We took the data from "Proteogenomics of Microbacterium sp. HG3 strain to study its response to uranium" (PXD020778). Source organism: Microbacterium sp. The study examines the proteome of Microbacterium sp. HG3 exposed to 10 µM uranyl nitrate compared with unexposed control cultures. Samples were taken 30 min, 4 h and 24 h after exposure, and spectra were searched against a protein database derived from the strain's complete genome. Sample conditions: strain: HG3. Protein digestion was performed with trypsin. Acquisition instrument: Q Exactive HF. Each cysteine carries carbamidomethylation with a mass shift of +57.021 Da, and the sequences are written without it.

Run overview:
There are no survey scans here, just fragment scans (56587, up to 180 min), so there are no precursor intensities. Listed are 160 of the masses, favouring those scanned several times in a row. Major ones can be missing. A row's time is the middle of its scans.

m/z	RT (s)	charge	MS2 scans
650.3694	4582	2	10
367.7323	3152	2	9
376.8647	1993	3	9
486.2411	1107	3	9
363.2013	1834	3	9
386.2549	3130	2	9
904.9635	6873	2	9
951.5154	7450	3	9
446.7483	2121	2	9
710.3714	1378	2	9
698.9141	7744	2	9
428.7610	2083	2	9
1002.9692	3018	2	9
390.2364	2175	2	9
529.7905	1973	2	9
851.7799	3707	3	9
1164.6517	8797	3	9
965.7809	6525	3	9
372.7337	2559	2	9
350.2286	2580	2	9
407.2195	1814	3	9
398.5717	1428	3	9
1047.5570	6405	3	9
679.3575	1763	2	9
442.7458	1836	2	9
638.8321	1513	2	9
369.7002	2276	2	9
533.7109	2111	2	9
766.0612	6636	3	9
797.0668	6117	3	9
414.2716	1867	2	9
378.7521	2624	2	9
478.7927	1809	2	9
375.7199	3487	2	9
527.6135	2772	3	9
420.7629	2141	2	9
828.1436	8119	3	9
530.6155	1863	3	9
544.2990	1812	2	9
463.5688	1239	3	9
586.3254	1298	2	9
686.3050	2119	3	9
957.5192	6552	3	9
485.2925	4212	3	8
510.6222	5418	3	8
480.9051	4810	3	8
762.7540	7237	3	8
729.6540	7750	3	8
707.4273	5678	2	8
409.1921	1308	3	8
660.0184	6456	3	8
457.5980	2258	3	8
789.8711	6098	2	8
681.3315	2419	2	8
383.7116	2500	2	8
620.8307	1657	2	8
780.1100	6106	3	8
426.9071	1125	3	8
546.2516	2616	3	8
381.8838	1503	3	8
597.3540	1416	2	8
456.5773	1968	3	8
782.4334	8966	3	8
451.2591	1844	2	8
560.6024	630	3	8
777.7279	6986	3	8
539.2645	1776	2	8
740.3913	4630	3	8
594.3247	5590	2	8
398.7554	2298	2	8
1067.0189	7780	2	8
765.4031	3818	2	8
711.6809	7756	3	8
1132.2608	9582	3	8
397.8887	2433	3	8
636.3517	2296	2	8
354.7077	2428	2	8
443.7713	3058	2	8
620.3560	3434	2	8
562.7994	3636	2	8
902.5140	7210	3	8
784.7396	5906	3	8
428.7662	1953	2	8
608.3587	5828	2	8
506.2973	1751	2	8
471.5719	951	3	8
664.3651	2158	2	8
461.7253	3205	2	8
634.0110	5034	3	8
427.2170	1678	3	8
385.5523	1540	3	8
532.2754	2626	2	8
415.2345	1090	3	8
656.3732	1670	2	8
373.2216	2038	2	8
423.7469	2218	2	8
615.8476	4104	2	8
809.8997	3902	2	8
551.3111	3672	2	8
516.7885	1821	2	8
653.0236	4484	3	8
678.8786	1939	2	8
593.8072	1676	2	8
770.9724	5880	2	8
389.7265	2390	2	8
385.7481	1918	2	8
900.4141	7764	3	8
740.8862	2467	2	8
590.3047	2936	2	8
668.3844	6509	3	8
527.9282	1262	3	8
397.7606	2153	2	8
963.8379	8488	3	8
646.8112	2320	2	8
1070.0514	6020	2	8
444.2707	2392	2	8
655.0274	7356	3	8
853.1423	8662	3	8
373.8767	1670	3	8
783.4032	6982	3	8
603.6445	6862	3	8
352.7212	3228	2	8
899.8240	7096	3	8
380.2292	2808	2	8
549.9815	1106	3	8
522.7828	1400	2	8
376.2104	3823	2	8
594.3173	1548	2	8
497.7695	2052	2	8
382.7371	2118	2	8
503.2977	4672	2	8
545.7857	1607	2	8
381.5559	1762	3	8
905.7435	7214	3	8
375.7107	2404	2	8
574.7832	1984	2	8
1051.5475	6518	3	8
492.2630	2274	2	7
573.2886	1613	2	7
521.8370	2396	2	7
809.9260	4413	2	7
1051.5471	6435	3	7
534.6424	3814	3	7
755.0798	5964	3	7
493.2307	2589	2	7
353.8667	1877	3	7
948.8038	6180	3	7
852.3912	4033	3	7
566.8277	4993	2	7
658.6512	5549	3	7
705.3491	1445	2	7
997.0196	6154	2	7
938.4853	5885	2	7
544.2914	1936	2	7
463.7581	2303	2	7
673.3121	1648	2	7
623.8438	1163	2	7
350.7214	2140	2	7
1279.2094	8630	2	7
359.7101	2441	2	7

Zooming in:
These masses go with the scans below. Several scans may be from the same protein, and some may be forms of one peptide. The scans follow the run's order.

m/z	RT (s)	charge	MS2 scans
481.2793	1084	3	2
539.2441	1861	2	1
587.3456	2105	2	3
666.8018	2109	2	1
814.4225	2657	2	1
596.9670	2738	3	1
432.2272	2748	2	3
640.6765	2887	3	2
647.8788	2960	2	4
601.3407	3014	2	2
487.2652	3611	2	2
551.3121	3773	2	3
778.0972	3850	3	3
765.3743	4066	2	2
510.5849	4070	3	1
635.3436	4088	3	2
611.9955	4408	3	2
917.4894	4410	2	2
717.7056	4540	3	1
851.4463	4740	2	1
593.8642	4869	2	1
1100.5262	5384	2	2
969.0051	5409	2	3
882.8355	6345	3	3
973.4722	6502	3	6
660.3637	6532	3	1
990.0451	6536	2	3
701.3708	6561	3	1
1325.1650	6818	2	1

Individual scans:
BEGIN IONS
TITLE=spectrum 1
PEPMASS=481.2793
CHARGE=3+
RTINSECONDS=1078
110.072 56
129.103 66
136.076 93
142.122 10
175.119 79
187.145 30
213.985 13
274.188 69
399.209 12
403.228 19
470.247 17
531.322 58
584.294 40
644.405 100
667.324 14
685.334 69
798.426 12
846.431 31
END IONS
Leading candidate: RNQANTILKEVR
Confidence: 99%
Fragment matches:
175.119	y1
274.188	y2
399.209	b3
403.228	y3
470.247	b4
531.322	y4
584.294	b5
644.405	y5
667.324	b6-H2O
685.334	b6
798.426	b7

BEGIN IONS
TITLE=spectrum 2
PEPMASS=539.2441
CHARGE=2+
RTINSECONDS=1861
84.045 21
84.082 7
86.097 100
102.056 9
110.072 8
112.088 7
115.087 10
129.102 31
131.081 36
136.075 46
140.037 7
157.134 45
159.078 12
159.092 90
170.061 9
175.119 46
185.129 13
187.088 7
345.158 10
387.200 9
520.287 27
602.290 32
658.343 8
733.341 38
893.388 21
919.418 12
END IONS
Leading candidate: SAWMNTPDR
Confidence: 99%
Fragment matches:
112.088	imm R-NH3
131.081	a2
159.078	b2
159.092	imm W
175.119	y1
345.158	b3
387.200	y3
602.290	y5
733.341	y6
919.418	y7

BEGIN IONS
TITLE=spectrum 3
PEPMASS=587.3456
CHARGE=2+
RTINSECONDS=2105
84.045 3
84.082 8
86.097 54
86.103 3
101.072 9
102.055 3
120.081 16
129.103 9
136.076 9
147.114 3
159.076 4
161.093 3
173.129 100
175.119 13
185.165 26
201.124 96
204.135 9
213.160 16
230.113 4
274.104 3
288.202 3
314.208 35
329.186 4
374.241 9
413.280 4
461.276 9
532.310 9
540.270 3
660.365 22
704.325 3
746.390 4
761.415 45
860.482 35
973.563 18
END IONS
Leading candidate: TVIVTGAASGIGK
Confidence: 99%
Fragment matches:
84.082	imm K-NH3
86.097	imm L/I
129.103	y1-H2O
147.114	y1
159.076	int TG
173.129	a2
185.165	int VI-CO
201.124	b2
204.135	y2
213.160	int VI
230.113	int TGA
314.208	b3
374.241	y4
413.280	b4
461.276	y5
532.310	y6
660.365	y8
761.415	y9
860.482	y10
973.563	y11

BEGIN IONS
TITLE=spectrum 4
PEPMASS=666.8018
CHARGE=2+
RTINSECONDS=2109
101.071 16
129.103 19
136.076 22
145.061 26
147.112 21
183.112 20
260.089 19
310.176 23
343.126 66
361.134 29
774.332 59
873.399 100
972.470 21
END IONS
Leading candidate: SGDTVVAYDDYK
Confidence: 99%
Fragment matches:
129.103	y1-H2O
136.076	imm Y
145.061	b2
147.112	y1
260.089	b3
310.176	y2
343.126	b4-H2O
361.134	b4
774.332	y6
873.399	y7
972.470	y8

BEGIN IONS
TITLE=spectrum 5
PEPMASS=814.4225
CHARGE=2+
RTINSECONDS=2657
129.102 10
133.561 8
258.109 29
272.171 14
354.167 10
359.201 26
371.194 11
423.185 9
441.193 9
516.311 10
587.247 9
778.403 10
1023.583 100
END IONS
Leading candidate: QELSM(ox)PPAIEAAQVK
Confidence: 90%
Fragment matches:
129.102	y1-H2O
258.109	b2
354.167	b3-NH3
371.194	b3
441.193	b4-NH3
516.311	y5
587.247	b5-H2O
1023.583	y10

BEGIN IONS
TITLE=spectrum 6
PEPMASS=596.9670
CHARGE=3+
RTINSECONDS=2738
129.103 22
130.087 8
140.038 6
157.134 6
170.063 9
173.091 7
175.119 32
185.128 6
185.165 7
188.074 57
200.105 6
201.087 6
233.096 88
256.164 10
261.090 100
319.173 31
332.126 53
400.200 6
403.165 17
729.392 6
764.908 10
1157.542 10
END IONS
Leading candidate: MEAALVGEDGRLVEGSR
Confidence: 90%
Fragment matches:
157.134	int AL-CO
173.091	int EA-CO
175.119	y1
185.128	int AL
201.087	int EA
233.096	a2
256.164	int AAL
261.090	b2
319.173	y3
332.126	b3
403.165	b4
729.392	y14^2
764.908	y15^2

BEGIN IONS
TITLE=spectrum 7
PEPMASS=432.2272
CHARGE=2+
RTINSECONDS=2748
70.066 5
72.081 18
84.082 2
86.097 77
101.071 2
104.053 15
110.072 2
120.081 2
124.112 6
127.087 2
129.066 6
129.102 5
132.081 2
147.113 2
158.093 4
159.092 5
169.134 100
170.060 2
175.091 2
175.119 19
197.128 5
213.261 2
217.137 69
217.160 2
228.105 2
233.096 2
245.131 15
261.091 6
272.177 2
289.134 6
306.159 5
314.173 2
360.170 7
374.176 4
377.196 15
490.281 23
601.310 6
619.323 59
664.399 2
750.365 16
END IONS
Leading candidate: LMEIAMR
Confidence: 99%
Fragment matches:
86.097	imm L/I
104.053	imm M
158.093	y1-NH3
175.119	y1
217.137	a2
233.096	int ME-CO
245.131	b2
261.091	int ME
289.134	y2-NH3
306.159	y2
314.173	int EIA
360.170	y3-NH3
374.176	b3
377.196	y3
490.281	y4
601.310	y5-H2O
619.323	y5
750.365	y6

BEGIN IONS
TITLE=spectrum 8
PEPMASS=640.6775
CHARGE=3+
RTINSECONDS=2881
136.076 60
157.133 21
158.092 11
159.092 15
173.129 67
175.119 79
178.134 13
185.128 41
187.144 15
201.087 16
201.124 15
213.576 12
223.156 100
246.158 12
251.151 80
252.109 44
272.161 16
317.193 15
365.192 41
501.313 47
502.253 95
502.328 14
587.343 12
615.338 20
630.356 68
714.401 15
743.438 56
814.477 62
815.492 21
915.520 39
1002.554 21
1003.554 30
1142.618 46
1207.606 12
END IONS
Leading candidate: HIGGHIVGM(ox)STALEAIAAR
Confidence: 99%
Fragment matches:
157.133	int AL-CO
158.092	y1-NH3
175.119	y1
185.128	int AL
201.087	int EA
223.156	a2
246.158	y2
251.151	b2
252.109	int GGH
317.193	y3
365.192	b4
501.313	y5
502.253	b5
587.343	a6
615.338	b6
630.356	y6
714.401	b7
743.438	y7
814.477	y8
915.520	y9
1002.554	y10
1142.618	y12-CH4SO

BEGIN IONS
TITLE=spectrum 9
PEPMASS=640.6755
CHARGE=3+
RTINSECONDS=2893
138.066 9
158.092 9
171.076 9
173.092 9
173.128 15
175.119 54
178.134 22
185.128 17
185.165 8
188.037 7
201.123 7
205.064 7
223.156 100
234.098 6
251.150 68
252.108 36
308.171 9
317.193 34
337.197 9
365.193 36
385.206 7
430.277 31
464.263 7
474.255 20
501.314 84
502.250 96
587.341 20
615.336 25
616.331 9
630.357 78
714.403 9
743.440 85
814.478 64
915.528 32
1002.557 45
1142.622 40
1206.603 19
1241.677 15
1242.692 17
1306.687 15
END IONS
The same precursor as scan 8 and at about the same time. Shared peaks include that scan's y1, y3, y5, y6, y7, y8, y9 and y10.
Leading candidate: HIGGHIVGM(ox)STALEAIAAR
Confidence: 99%
Fragment matches:
158.092	y1-NH3
173.092	int TA
175.119	y1
185.128	int AL
205.064	int GM(ox)
223.156	a2
251.150	b2
252.108	int GGH
308.171	b3
317.193	y3
337.197	a4
365.193	b4
385.206	int ALEA
430.277	y4
474.255	a5
501.314	y5
502.250	b5
587.341	a6
615.336	b6
630.357	y6
714.403	b7
743.440	y7
814.478	y8
915.528	y9
1002.557	y10
1142.622	y12-CH4SO
1206.603	y12
1241.677	y13-CH4SO

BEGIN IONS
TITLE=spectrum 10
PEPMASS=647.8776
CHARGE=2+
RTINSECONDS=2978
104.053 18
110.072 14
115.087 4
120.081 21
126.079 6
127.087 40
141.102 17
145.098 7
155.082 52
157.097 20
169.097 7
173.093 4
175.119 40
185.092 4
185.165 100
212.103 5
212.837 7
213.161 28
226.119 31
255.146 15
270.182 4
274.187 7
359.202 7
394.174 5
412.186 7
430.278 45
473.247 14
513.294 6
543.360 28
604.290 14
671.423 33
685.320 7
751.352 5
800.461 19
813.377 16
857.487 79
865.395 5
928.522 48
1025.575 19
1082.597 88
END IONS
Leading candidate: LVGPAGEQIGVVR
Confidence: 99%
Fragment matches:
127.087	int GP-CO
141.102	int PA-CO
155.082	int GP
157.097	int VG
169.097	int PA
175.119	y1
185.165	a2
213.161	b2
226.119	int GPA
270.182	b3
274.187	y2
430.278	y4
513.294	y10^2
543.360	y5
671.423	y6
800.461	y7
857.487	y8
928.522	y9
1025.575	y10
1082.597	y11

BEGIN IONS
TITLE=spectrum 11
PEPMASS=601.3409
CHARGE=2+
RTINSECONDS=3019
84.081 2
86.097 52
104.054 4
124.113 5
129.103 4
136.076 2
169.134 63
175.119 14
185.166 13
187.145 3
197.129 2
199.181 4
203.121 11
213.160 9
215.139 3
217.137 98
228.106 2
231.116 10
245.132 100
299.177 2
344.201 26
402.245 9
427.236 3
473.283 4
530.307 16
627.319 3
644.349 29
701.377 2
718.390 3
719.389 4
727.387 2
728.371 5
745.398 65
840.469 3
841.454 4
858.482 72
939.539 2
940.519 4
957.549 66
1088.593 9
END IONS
Leading candidate: IMVLTNGAGGIR
Confidence: 99%
Fragment matches:
86.097	imm L/I
104.054	imm M
175.119	y1
185.166	int VL-CO
187.145	int LT-CO
197.129	int LT-H2O
203.121	int MV-CO
213.160	int VL
215.139	int LT
217.137	a2
231.116	int MV
245.132	b2
344.201	b3
402.245	y4
473.283	y5
530.307	y6
627.319	y7-NH3
644.349	y7
727.387	y8-H2O
728.371	y8-NH3
745.398	y8
840.469	y9-H2O
841.454	y9-NH3
858.482	y9
939.539	y10-H2O
940.519	y10-NH3
957.549	y10
1088.593	y11

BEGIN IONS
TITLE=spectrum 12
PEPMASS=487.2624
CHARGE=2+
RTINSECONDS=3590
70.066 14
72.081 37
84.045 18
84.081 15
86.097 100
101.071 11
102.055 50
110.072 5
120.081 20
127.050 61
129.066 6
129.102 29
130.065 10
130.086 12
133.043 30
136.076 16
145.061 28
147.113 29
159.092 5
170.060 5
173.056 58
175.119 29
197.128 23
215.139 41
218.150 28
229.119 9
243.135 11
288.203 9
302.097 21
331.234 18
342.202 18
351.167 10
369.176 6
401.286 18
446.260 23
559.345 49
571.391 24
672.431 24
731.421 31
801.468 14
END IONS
Leading candidate: GDELLDLAK
Confidence: 99%
Fragment matches:
84.045	imm E-H2O
84.081	imm K-NH3
86.097	imm L/I
102.055	imm E
129.102	y1-H2O
130.086	y1-NH3
145.061	a2
147.113	y1
173.056	b2
215.139	int EL-CO
218.150	y2
229.119	int LD
243.135	int EL
302.097	b3
331.234	y3
342.202	int LLD
446.260	y4
559.345	y5
672.431	y6
801.468	y7

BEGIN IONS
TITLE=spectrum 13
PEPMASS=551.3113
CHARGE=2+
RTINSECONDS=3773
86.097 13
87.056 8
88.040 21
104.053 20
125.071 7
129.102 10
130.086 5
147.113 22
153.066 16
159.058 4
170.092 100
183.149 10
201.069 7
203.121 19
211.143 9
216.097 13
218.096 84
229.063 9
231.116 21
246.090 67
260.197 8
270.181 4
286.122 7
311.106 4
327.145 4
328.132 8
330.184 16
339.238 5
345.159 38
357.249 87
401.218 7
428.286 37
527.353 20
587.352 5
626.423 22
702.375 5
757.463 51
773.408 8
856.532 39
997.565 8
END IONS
Leading candidate: NMVMVVAPLK
Confidence: 99%
Fragment matches:
86.097	imm L/I
87.056	a1
104.053	imm M
129.102	y1-H2O
130.086	y1-NH3
147.113	y1
183.149	int PL-CO
203.121	int MV-CO
211.143	int PL
218.096	a2
229.063	b2-NH3
231.116	int MV
246.090	b2
260.197	y2
270.181	int VVA
327.145	b3-H2O
328.132	b3-NH3
330.184	int VMV
339.238	y3-H2O
345.159	b3
357.249	y3
401.218	int MVVA
428.286	y4
527.353	y5
626.423	y6
757.463	y7
856.532	y8

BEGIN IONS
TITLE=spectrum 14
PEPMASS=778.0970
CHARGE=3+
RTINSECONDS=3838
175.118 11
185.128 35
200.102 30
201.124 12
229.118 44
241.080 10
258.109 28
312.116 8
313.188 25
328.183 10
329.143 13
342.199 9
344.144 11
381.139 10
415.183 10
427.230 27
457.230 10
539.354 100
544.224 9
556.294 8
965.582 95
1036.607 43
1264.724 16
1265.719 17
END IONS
Leading candidate: LAQEADLDLVEVAPNSKPPVVK
Confidence: 90%
Fragment matches:
185.128	b2
200.102	int AQ
201.124	int DL-CO
229.118	int DL
258.109	int QE
313.188	b3
328.183	int DLV
329.143	int AQE
342.199	int LDL
344.144	int DLD
415.183	int ADLD
427.230	int PNSK
457.230	int DLDL
539.354	y5
965.582	y9
1036.607	y10
1264.724	y12
1265.719	y12+i

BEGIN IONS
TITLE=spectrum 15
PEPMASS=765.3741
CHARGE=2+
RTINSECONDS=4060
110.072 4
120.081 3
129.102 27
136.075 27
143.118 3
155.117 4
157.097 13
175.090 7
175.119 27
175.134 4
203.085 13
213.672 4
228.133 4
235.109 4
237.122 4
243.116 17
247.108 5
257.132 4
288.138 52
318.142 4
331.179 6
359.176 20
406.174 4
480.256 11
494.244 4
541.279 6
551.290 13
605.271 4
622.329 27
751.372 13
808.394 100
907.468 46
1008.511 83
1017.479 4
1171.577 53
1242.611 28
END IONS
Leading candidate: GVMAYTVGEAAGTFR
Confidence: 99%
Fragment matches:
120.081	imm F
129.102	a2
136.075	imm Y
157.097	b2
175.090	int MA-CO
175.119	y1
203.085	int MA
235.109	int AY
288.138	b3
331.179	a4
359.176	b4
480.256	y4
551.290	y5
605.271	b6-H2O
622.329	y6
751.372	y7
808.394	y8
907.468	y9
1008.511	y10
1171.577	y11
1242.611	y12

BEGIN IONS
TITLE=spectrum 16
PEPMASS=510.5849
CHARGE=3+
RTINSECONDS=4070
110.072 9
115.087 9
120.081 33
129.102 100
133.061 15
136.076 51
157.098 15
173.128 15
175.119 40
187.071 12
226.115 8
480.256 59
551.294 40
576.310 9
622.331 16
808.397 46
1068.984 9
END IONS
Same neutral mass as scan 15, at another charge and at about the same time. The peaks in common include scan 15's b2, y1, y4, y5, y6 and y8.
Leading candidate: GVMAYTVGEAAGTFR
Confidence: 90%
Fragment matches:
120.081	imm F
129.102	a2
136.076	imm Y
157.098	b2
175.119	y1
187.071	int GE
480.256	y4
551.294	y5
622.331	y6
808.397	y8

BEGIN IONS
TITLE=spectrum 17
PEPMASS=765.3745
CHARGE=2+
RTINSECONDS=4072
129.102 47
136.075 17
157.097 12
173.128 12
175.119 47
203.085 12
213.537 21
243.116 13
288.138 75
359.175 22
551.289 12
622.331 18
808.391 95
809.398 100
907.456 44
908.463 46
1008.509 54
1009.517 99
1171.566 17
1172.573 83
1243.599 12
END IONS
Same precursor as scan 15 and at about the same time. Recurring here: that scan's b4, y1, y5, y6, y8, y9, y10 and y11.
Leading candidate: GVMAYTVGEAAGTFR
Confidence: 99%
Fragment matches:
129.102	a2
136.075	imm Y
157.097	b2
175.119	y1
203.085	int MA
288.138	b3
359.175	b4
551.289	y5
622.331	y6
808.391	y8
907.456	y9
908.463	y9+i
1008.509	y10
1171.566	y11

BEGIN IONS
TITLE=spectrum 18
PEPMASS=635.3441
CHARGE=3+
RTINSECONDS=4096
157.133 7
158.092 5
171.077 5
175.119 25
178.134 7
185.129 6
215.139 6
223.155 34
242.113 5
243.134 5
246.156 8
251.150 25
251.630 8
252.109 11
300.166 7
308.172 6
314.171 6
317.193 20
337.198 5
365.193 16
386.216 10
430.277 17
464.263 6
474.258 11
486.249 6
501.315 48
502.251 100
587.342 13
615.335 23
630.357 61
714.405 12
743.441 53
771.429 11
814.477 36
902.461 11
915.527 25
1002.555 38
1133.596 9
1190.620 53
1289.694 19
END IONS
Compared with scan 9, the neutral mass is about 15.99 Da lighter. Recurring here: that scan's y3, y4, y5, y6, y7, y8, y9 and y10. Shifted by that mass: that scan's y12 to 1190.620.
Leading candidate: HIGGHIVGMSTALEAIAAR
Confidence: 99%
Fragment matches:
157.133	int AL-CO
158.092	y1-NH3
175.119	y1
185.129	int AL
215.139	int LE-CO
223.155	a2
243.134	int LE
246.156	y2
251.150	b2
251.630	b5^2
252.109	int GGH
300.166	y3-NH3
308.172	b3
314.171	int ALE
317.193	y3
337.198	a4
365.193	b4
386.216	b8^2
430.277	y4
474.258	a5
486.249	b10-H2O^2
501.315	y5
502.251	b5
587.342	a6
615.335	b6
630.357	y6
714.405	b7
743.441	y7
771.429	b8
814.477	y8
902.461	b9
915.527	y9
1002.555	y10
1133.596	y11
1190.620	y12
1289.694	y13

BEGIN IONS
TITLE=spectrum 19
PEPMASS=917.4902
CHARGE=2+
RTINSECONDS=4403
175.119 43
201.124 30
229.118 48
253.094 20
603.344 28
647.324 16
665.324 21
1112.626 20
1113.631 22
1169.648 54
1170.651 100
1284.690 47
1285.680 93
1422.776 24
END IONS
Leading candidate: EVLAHDGPALLDVVTER
Confidence: 90%
Fragment matches:
175.119	y1
201.124	a2
229.118	b2
253.094	int HD
603.344	y5
665.324	b6
1112.626	y10
1113.631	y10+i
1169.648	y11
1284.690	y12

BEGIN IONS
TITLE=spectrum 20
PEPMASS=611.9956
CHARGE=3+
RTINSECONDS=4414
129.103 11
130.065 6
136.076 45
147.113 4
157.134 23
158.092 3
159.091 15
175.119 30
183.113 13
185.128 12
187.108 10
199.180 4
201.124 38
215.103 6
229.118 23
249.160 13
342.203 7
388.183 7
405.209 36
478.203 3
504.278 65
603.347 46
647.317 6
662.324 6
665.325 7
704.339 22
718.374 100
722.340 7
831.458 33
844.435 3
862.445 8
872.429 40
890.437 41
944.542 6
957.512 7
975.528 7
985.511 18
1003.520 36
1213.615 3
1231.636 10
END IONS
Same neutral mass as scan 19, in a different charge state and at about the same time. Recurring here: scan 19's b2, b6, y1 and y5.
Leading candidate: EVLAHDGPALLDVVTER
Confidence: 99%
Fragment matches:
157.134	int LA-CO
158.092	y1-NH3
175.119	y1
185.128	int LA
187.108	int DV-CO
201.124	a2
215.103	int DV
229.118	b2
342.203	b3
388.183	y3-NH3
405.209	y3
504.278	y4
603.347	y5
647.317	b6-H2O
665.325	b6
704.339	b7-H2O
718.374	y6
722.340	b7
831.458	y7
862.445	a9
872.429	b9-H2O
890.437	b9
944.542	y8
975.528	a10
985.511	b10-H2O
1003.520	b10
1213.615	b12-H2O
1231.636	b12

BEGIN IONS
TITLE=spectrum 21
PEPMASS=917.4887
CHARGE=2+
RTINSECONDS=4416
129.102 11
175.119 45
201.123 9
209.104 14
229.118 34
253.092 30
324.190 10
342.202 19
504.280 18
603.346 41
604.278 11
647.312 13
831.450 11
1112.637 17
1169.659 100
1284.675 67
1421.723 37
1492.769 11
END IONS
The same neutral mass as scan 20, at another charge and at about the same time. Recurring here: scan 20's b2, b3, y1, y4, y5 and y7.
Leading candidate: EVLAHDGPALLDVVTER
Confidence: 99%
Fragment matches:
175.119	y1
201.123	a2
209.104	int AH
229.118	b2
253.092	int HD
324.190	b3-H2O
342.202	b3
504.280	y4
603.346	y5
647.312	b6-H2O
831.450	y7
1112.637	y10
1169.659	y11
1284.675	y12
1421.723	y13
1492.769	y14

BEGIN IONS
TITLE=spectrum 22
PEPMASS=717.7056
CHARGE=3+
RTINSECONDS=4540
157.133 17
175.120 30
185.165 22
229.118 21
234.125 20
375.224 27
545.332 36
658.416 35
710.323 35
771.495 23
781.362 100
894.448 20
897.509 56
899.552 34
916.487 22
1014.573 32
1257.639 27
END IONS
Leading candidate: LHEAMGAAIDQDGALIGIVEK
Confidence: 90%
Fragment matches:
229.118	int ID
375.224	y3
545.332	y5
658.416	y6
710.323	b7
771.495	y7
781.362	b8
894.448	b9
899.552	y9
1014.573	y10

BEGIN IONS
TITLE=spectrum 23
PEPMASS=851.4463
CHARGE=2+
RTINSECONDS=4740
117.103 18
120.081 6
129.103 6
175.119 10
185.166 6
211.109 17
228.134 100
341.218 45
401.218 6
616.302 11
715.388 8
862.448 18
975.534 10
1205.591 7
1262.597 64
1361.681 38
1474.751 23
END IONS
Leading candidate: VQLVGDDLFVTNPER
Confidence: 99%
Fragment matches:
120.081	imm F
175.119	y1
211.109	b2-NH3
228.134	b2
341.218	b3
401.218	y3
616.302	y5
715.388	y6
862.448	y7
975.534	y8
1205.591	y10
1262.597	y11
1361.681	y12
1474.751	y13

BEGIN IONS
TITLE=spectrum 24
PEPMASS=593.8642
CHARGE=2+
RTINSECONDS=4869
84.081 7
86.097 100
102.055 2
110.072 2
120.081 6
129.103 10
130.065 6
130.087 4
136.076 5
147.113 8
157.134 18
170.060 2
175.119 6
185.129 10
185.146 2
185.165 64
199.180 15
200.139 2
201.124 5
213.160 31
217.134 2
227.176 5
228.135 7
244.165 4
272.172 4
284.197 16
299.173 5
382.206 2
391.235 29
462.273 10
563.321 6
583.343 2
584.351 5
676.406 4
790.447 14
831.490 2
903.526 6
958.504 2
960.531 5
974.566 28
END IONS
Leading candidate: VIAINLTAPFK
Confidence: 99%
Fragment matches:
84.081	imm K-NH3
86.097	imm L/I
120.081	imm F
129.103	y1-H2O
130.087	y1-NH3
147.113	y1
157.134	int IA-CO
185.129	int IA
185.165	a2
200.139	int IN-CO
213.160	b2
228.135	int IN
284.197	b3
299.173	int AIN
391.235	y3
462.273	y4
563.321	y5
676.406	y6
790.447	y7
903.526	y8
974.566	y9

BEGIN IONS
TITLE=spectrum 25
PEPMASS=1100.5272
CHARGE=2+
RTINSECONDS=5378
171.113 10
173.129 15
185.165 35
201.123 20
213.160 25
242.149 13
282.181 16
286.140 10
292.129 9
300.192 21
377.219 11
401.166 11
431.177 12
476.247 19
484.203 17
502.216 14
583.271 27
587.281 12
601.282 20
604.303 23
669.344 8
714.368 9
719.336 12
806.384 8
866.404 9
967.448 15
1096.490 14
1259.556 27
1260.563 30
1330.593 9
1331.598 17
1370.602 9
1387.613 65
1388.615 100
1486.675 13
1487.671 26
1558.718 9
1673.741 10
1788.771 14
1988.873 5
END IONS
Leading candidate: VISLDDAVGAYETFDQGSANK
Confidence: 99%
Fragment matches:
171.113	int AV
173.129	int IS-CO
185.165	a2
201.123	int IS
213.160	b2
282.181	b3-H2O
286.140	int DAV
292.129	int GAY
300.192	b3
401.166	int DDAV
431.177	int SLDD
476.247	y5
587.281	y6-NH3
604.303	y6
714.368	b7
719.336	y7
866.404	y8
967.448	y9
1096.490	y10
1259.556	y11
1260.563	y11+i
1330.593	y12
1387.613	y13
1388.615	y13+i
1486.675	y14

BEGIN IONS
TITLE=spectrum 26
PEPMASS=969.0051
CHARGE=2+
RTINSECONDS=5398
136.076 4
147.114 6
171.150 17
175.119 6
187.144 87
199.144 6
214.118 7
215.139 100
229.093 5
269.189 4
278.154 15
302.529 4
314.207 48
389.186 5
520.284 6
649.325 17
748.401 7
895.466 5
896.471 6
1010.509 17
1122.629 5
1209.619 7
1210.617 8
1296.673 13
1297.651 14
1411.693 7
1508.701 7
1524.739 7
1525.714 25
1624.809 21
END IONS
Leading candidate: TIVVNNSSLNFVELEMK
Confidence: 99%
Fragment matches:
147.114	y1
171.150	int VV-CO
187.144	a2
199.144	int VV
214.118	int VN
215.139	b2
229.093	int NN
278.154	y2
314.207	b3
389.186	y3-H2O
520.284	y4
649.325	y5
748.401	y6
895.466	y7
896.471	y7+i
1209.619	y10
1210.617	y10+i
1296.673	y11
1524.739	y13

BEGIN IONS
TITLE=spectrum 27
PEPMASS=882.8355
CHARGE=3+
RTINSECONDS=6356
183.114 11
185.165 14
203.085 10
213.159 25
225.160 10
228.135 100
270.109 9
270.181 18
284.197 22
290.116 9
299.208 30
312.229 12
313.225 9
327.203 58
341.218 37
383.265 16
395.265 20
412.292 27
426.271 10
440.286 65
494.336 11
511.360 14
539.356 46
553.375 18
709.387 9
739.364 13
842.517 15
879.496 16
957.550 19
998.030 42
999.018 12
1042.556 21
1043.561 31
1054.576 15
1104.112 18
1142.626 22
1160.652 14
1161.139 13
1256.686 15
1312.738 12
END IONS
Leading candidate: GVAVLVIPGDVALADIADDRAVVIER
Confidence: 90%
Fragment matches:
185.165	int VL-CO
213.159	int VL
228.135	b3
270.109	int PGD
270.181	int VAV
284.197	int AVL
299.208	a4
312.229	int VLV
327.203	b4
383.265	int VAVL
412.292	a5
440.286	b5
511.360	a6
539.356	b6
842.517	y7
957.550	y8
998.030	y19^2
1054.576	y20^2
1104.112	y21^2
1160.652	y22^2
1256.686	y11

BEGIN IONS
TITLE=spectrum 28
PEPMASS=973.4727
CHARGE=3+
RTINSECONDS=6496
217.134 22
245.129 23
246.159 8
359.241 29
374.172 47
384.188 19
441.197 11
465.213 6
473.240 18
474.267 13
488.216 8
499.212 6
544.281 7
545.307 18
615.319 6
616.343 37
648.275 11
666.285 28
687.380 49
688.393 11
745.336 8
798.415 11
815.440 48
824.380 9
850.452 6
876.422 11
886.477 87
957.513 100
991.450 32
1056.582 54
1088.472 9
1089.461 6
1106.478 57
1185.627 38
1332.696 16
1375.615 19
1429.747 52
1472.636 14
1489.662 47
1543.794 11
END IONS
Leading candidate: PETHSNPLDDPTANPFEVAAQAAADIAR
Confidence: 99%
Fragment matches:
217.134	int PF-CO
245.129	int PF
246.159	y2
359.241	y3
374.172	int PFE
384.188	int PTAN
441.197	int PLDD
465.213	b4
473.240	int PFEV
474.267	y4
488.216	int NPFE
544.281	int PFEVA
545.307	y5
615.319	int PFEVAA
616.343	y6
648.275	b6-H2O
666.285	b6
687.380	y7
745.336	b14^2
798.415	y8-NH3
815.440	y8
876.422	b8
886.477	y9
957.513	y10
991.450	b9
1056.582	y11
1088.472	b10-H2O
1089.461	b10-NH3
1106.478	b10
1185.627	y12
1332.696	y13
1375.615	b13
1429.747	y14
1472.636	b14-NH3
1489.662	b14
1543.794	y15

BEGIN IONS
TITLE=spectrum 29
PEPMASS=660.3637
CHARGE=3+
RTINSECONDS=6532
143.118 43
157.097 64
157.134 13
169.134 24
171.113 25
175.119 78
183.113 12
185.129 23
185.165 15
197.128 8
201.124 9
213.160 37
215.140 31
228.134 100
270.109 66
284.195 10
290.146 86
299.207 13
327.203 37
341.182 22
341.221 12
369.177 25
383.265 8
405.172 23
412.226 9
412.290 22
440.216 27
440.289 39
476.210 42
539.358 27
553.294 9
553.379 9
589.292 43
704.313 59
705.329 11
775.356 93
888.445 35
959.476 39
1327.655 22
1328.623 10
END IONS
Against scan 27, the neutral mass is about 667.42 Da lighter. Recurring here: that scan's b3, b4, b5 and b6.
Leading candidate: GVAVLVIPGDVALADIADDR
Confidence: 99%
Fragment matches:
143.118	int VA-CO
157.097	b2
157.134	int AL-CO
171.113	int VA
175.119	y1
185.129	int AL
185.165	int VL-CO
213.160	int VL
228.134	b3
270.109	int PGD
284.195	int AVL
290.146	y2
299.207	a4
327.203	b4
369.177	int PGDV
383.265	int VAVL
405.172	y3
412.290	a5
440.216	int PGDVA
440.289	b5
476.210	y4
539.358	b6
589.292	y5
704.313	y6
775.356	y7
888.445	y8
959.476	y9
1327.655	y13

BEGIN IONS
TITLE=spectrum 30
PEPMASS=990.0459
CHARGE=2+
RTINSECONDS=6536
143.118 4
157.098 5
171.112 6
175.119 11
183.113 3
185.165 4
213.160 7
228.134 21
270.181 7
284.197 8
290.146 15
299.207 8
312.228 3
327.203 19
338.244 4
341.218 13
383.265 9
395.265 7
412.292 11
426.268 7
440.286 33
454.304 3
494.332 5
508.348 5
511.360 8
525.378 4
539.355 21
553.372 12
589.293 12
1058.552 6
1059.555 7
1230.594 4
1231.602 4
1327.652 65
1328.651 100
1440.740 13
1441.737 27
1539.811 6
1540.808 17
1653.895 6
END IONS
Same neutral mass as scan 29, in a different charge state and at about the same time. Recurring here: that scan's b3, b4, b5, b6, y1, y2, y5 and y13.
Leading candidate: GVAVLVIPGDVALADIADDR
Confidence: 99%
Fragment matches:
143.118	int VA-CO
157.098	b2
171.112	int VA
175.119	y1
185.165	int VL-CO
213.160	int VL
228.134	b3
270.181	int VAV
284.197	int AVL
290.146	y2
299.207	a4
312.228	int VLV
327.203	b4
383.265	int VAVL
412.292	a5
440.286	b5
511.360	a6
539.355	b6
589.293	y5
1058.552	y10
1059.555	y10+i
1230.594	y12
1231.602	y12+i
1327.652	y13
1328.651	y13+i
1440.740	y14
1539.811	y15

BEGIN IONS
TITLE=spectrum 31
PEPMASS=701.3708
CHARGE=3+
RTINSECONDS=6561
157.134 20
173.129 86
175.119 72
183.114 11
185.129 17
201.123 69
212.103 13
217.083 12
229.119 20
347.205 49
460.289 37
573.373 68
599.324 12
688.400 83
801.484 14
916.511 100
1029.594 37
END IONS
Leading candidate: SLAGTVSEADAALDLDLLATR
Confidence: 90%
Fragment matches:
157.134	int LA-CO
173.129	a2
175.119	y1
183.114	b2-H2O
185.129	int LA
201.123	b2
217.083	int SE
229.119	int LD
347.205	y3
460.289	y4
573.373	y5
688.400	y6
801.484	y7
916.511	y8
1029.594	y9

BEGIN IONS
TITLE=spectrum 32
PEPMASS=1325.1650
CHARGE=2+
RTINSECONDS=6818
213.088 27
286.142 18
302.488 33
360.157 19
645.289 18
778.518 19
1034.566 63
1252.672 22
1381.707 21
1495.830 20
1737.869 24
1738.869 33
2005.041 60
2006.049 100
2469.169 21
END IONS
Leading candidate: FPDPTSPAVNEIEAFGPVSSIVGYR
Confidence: 90%
Fragment matches:
213.088	int PD
286.142	int PTS
360.157	b3
645.289	b6
1034.566	y10
1252.672	y12
1381.707	y13
1737.869	y16
1738.869	y16+i
2005.041	y19
2006.049	y19+i

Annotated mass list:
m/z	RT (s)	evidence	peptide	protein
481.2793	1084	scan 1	RNQANTILKEVR	infC
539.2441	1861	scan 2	SAWMNTPDR	-
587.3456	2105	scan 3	TVIVTGAASGIGK	SDR family NAD(P)-dependent oxidoreductase (A0AAD3ZX51)
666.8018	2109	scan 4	SGDTVVAYDDYK	-
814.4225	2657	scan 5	QELSM(ox)PPAIEAAQVK	poxB
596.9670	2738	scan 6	MEAALVGEDGRLVEGSR	-
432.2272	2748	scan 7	LMEIAMR	poxB
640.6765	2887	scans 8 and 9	HIGGHIVGM(ox)STALEAIAAR	Purine-nucleoside phosphorylase (A0ACD4BA13)
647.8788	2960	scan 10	LVGPAGEQIGVVR	infC
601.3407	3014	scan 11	IMVLTNGAGGIR	Purine-nucleoside phosphorylase (A0ACD4BA13)
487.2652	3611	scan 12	GDELLDLAK	poxB
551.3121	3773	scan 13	NMVMVVAPLK	infC
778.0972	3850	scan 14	LAQEADLDLVEVAPNSKPPVVK	infC
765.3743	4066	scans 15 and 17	GVMAYTVGEAAGTFR	GNAT family N-acetyltransferase (A0ACD4B2B8)
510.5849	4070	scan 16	GVMAYTVGEAAGTFR	GNAT family N-acetyltransferase (A0ACD4B2B8)
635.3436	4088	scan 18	HIGGHIVGMSTALEAIAAR	Purine-nucleoside phosphorylase (A0ACD4BA13)
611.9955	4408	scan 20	EVLAHDGPALLDVVTER	poxB
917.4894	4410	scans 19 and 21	EVLAHDGPALLDVVTER	poxB
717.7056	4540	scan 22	LHEAMGAAIDQDGALIGIVEK	-
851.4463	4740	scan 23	VQLVGDDLFVTNPER	-
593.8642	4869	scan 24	VIAINLTAPFK	SDR family NAD(P)-dependent oxidoreductase (A0AAD3ZX51)
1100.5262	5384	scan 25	VISLDDAVGAYETFDQGSANK	-
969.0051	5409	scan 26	TIVVNNSSLNFVELEMK	poxB
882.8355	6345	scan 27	GVAVLVIPGDVALADIADDRAVVIER	poxB
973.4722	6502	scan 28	PETHSNPLDDPTANPFEVAAQAAADIAR	Purine-nucleoside phosphorylase (A0ACD4BA13)
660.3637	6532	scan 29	GVAVLVIPGDVALADIADDR	poxB
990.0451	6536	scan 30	GVAVLVIPGDVALADIADDR	poxB
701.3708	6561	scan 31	SLAGTVSEADAALDLDLLATR	-
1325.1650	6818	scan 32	FPDPTSPAVNEIEAFGPVSSIVGYR	-

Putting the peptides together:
- Scans 1, 10, 13 and 14: 4 peptides of Translation initiation factor IF-3 (infC, A0AAD3X251, Microbacterium maritypicum). These scans cover residues 17-29, 36-57, 77-88 and 159-168 of its 207 residues.
- Scans 3 and 24: 2 peptides of SDR family NAD(P)-dependent oxidoreductase (F6W70_15795, A0AAD3ZX51, Microbacterium maritypicum). These scans cover residues 94-106 and 192-202 of its 333 residues.
- Scans 5, 7, 12, 19, 20, 21, 26, 27, 29 and 30: 7 peptides of Pyruvate dehydrogenase [ubiquinone] (poxB, A0A4Y4B5I4, Microbacterium maritypicum). These scans cover residues 139-145, 152-177, 455-471, 513-544 and 559-567 of its 574 residues.
- Scans 8, 9, 11, 18 and 28: 3 peptides of Purine-nucleoside phosphorylase (NMQ05_06340, A0ACD4BA13, Microbacterium maritypicum). These scans cover residues 2-29, 123-134 and 208-226 of its 277 residues.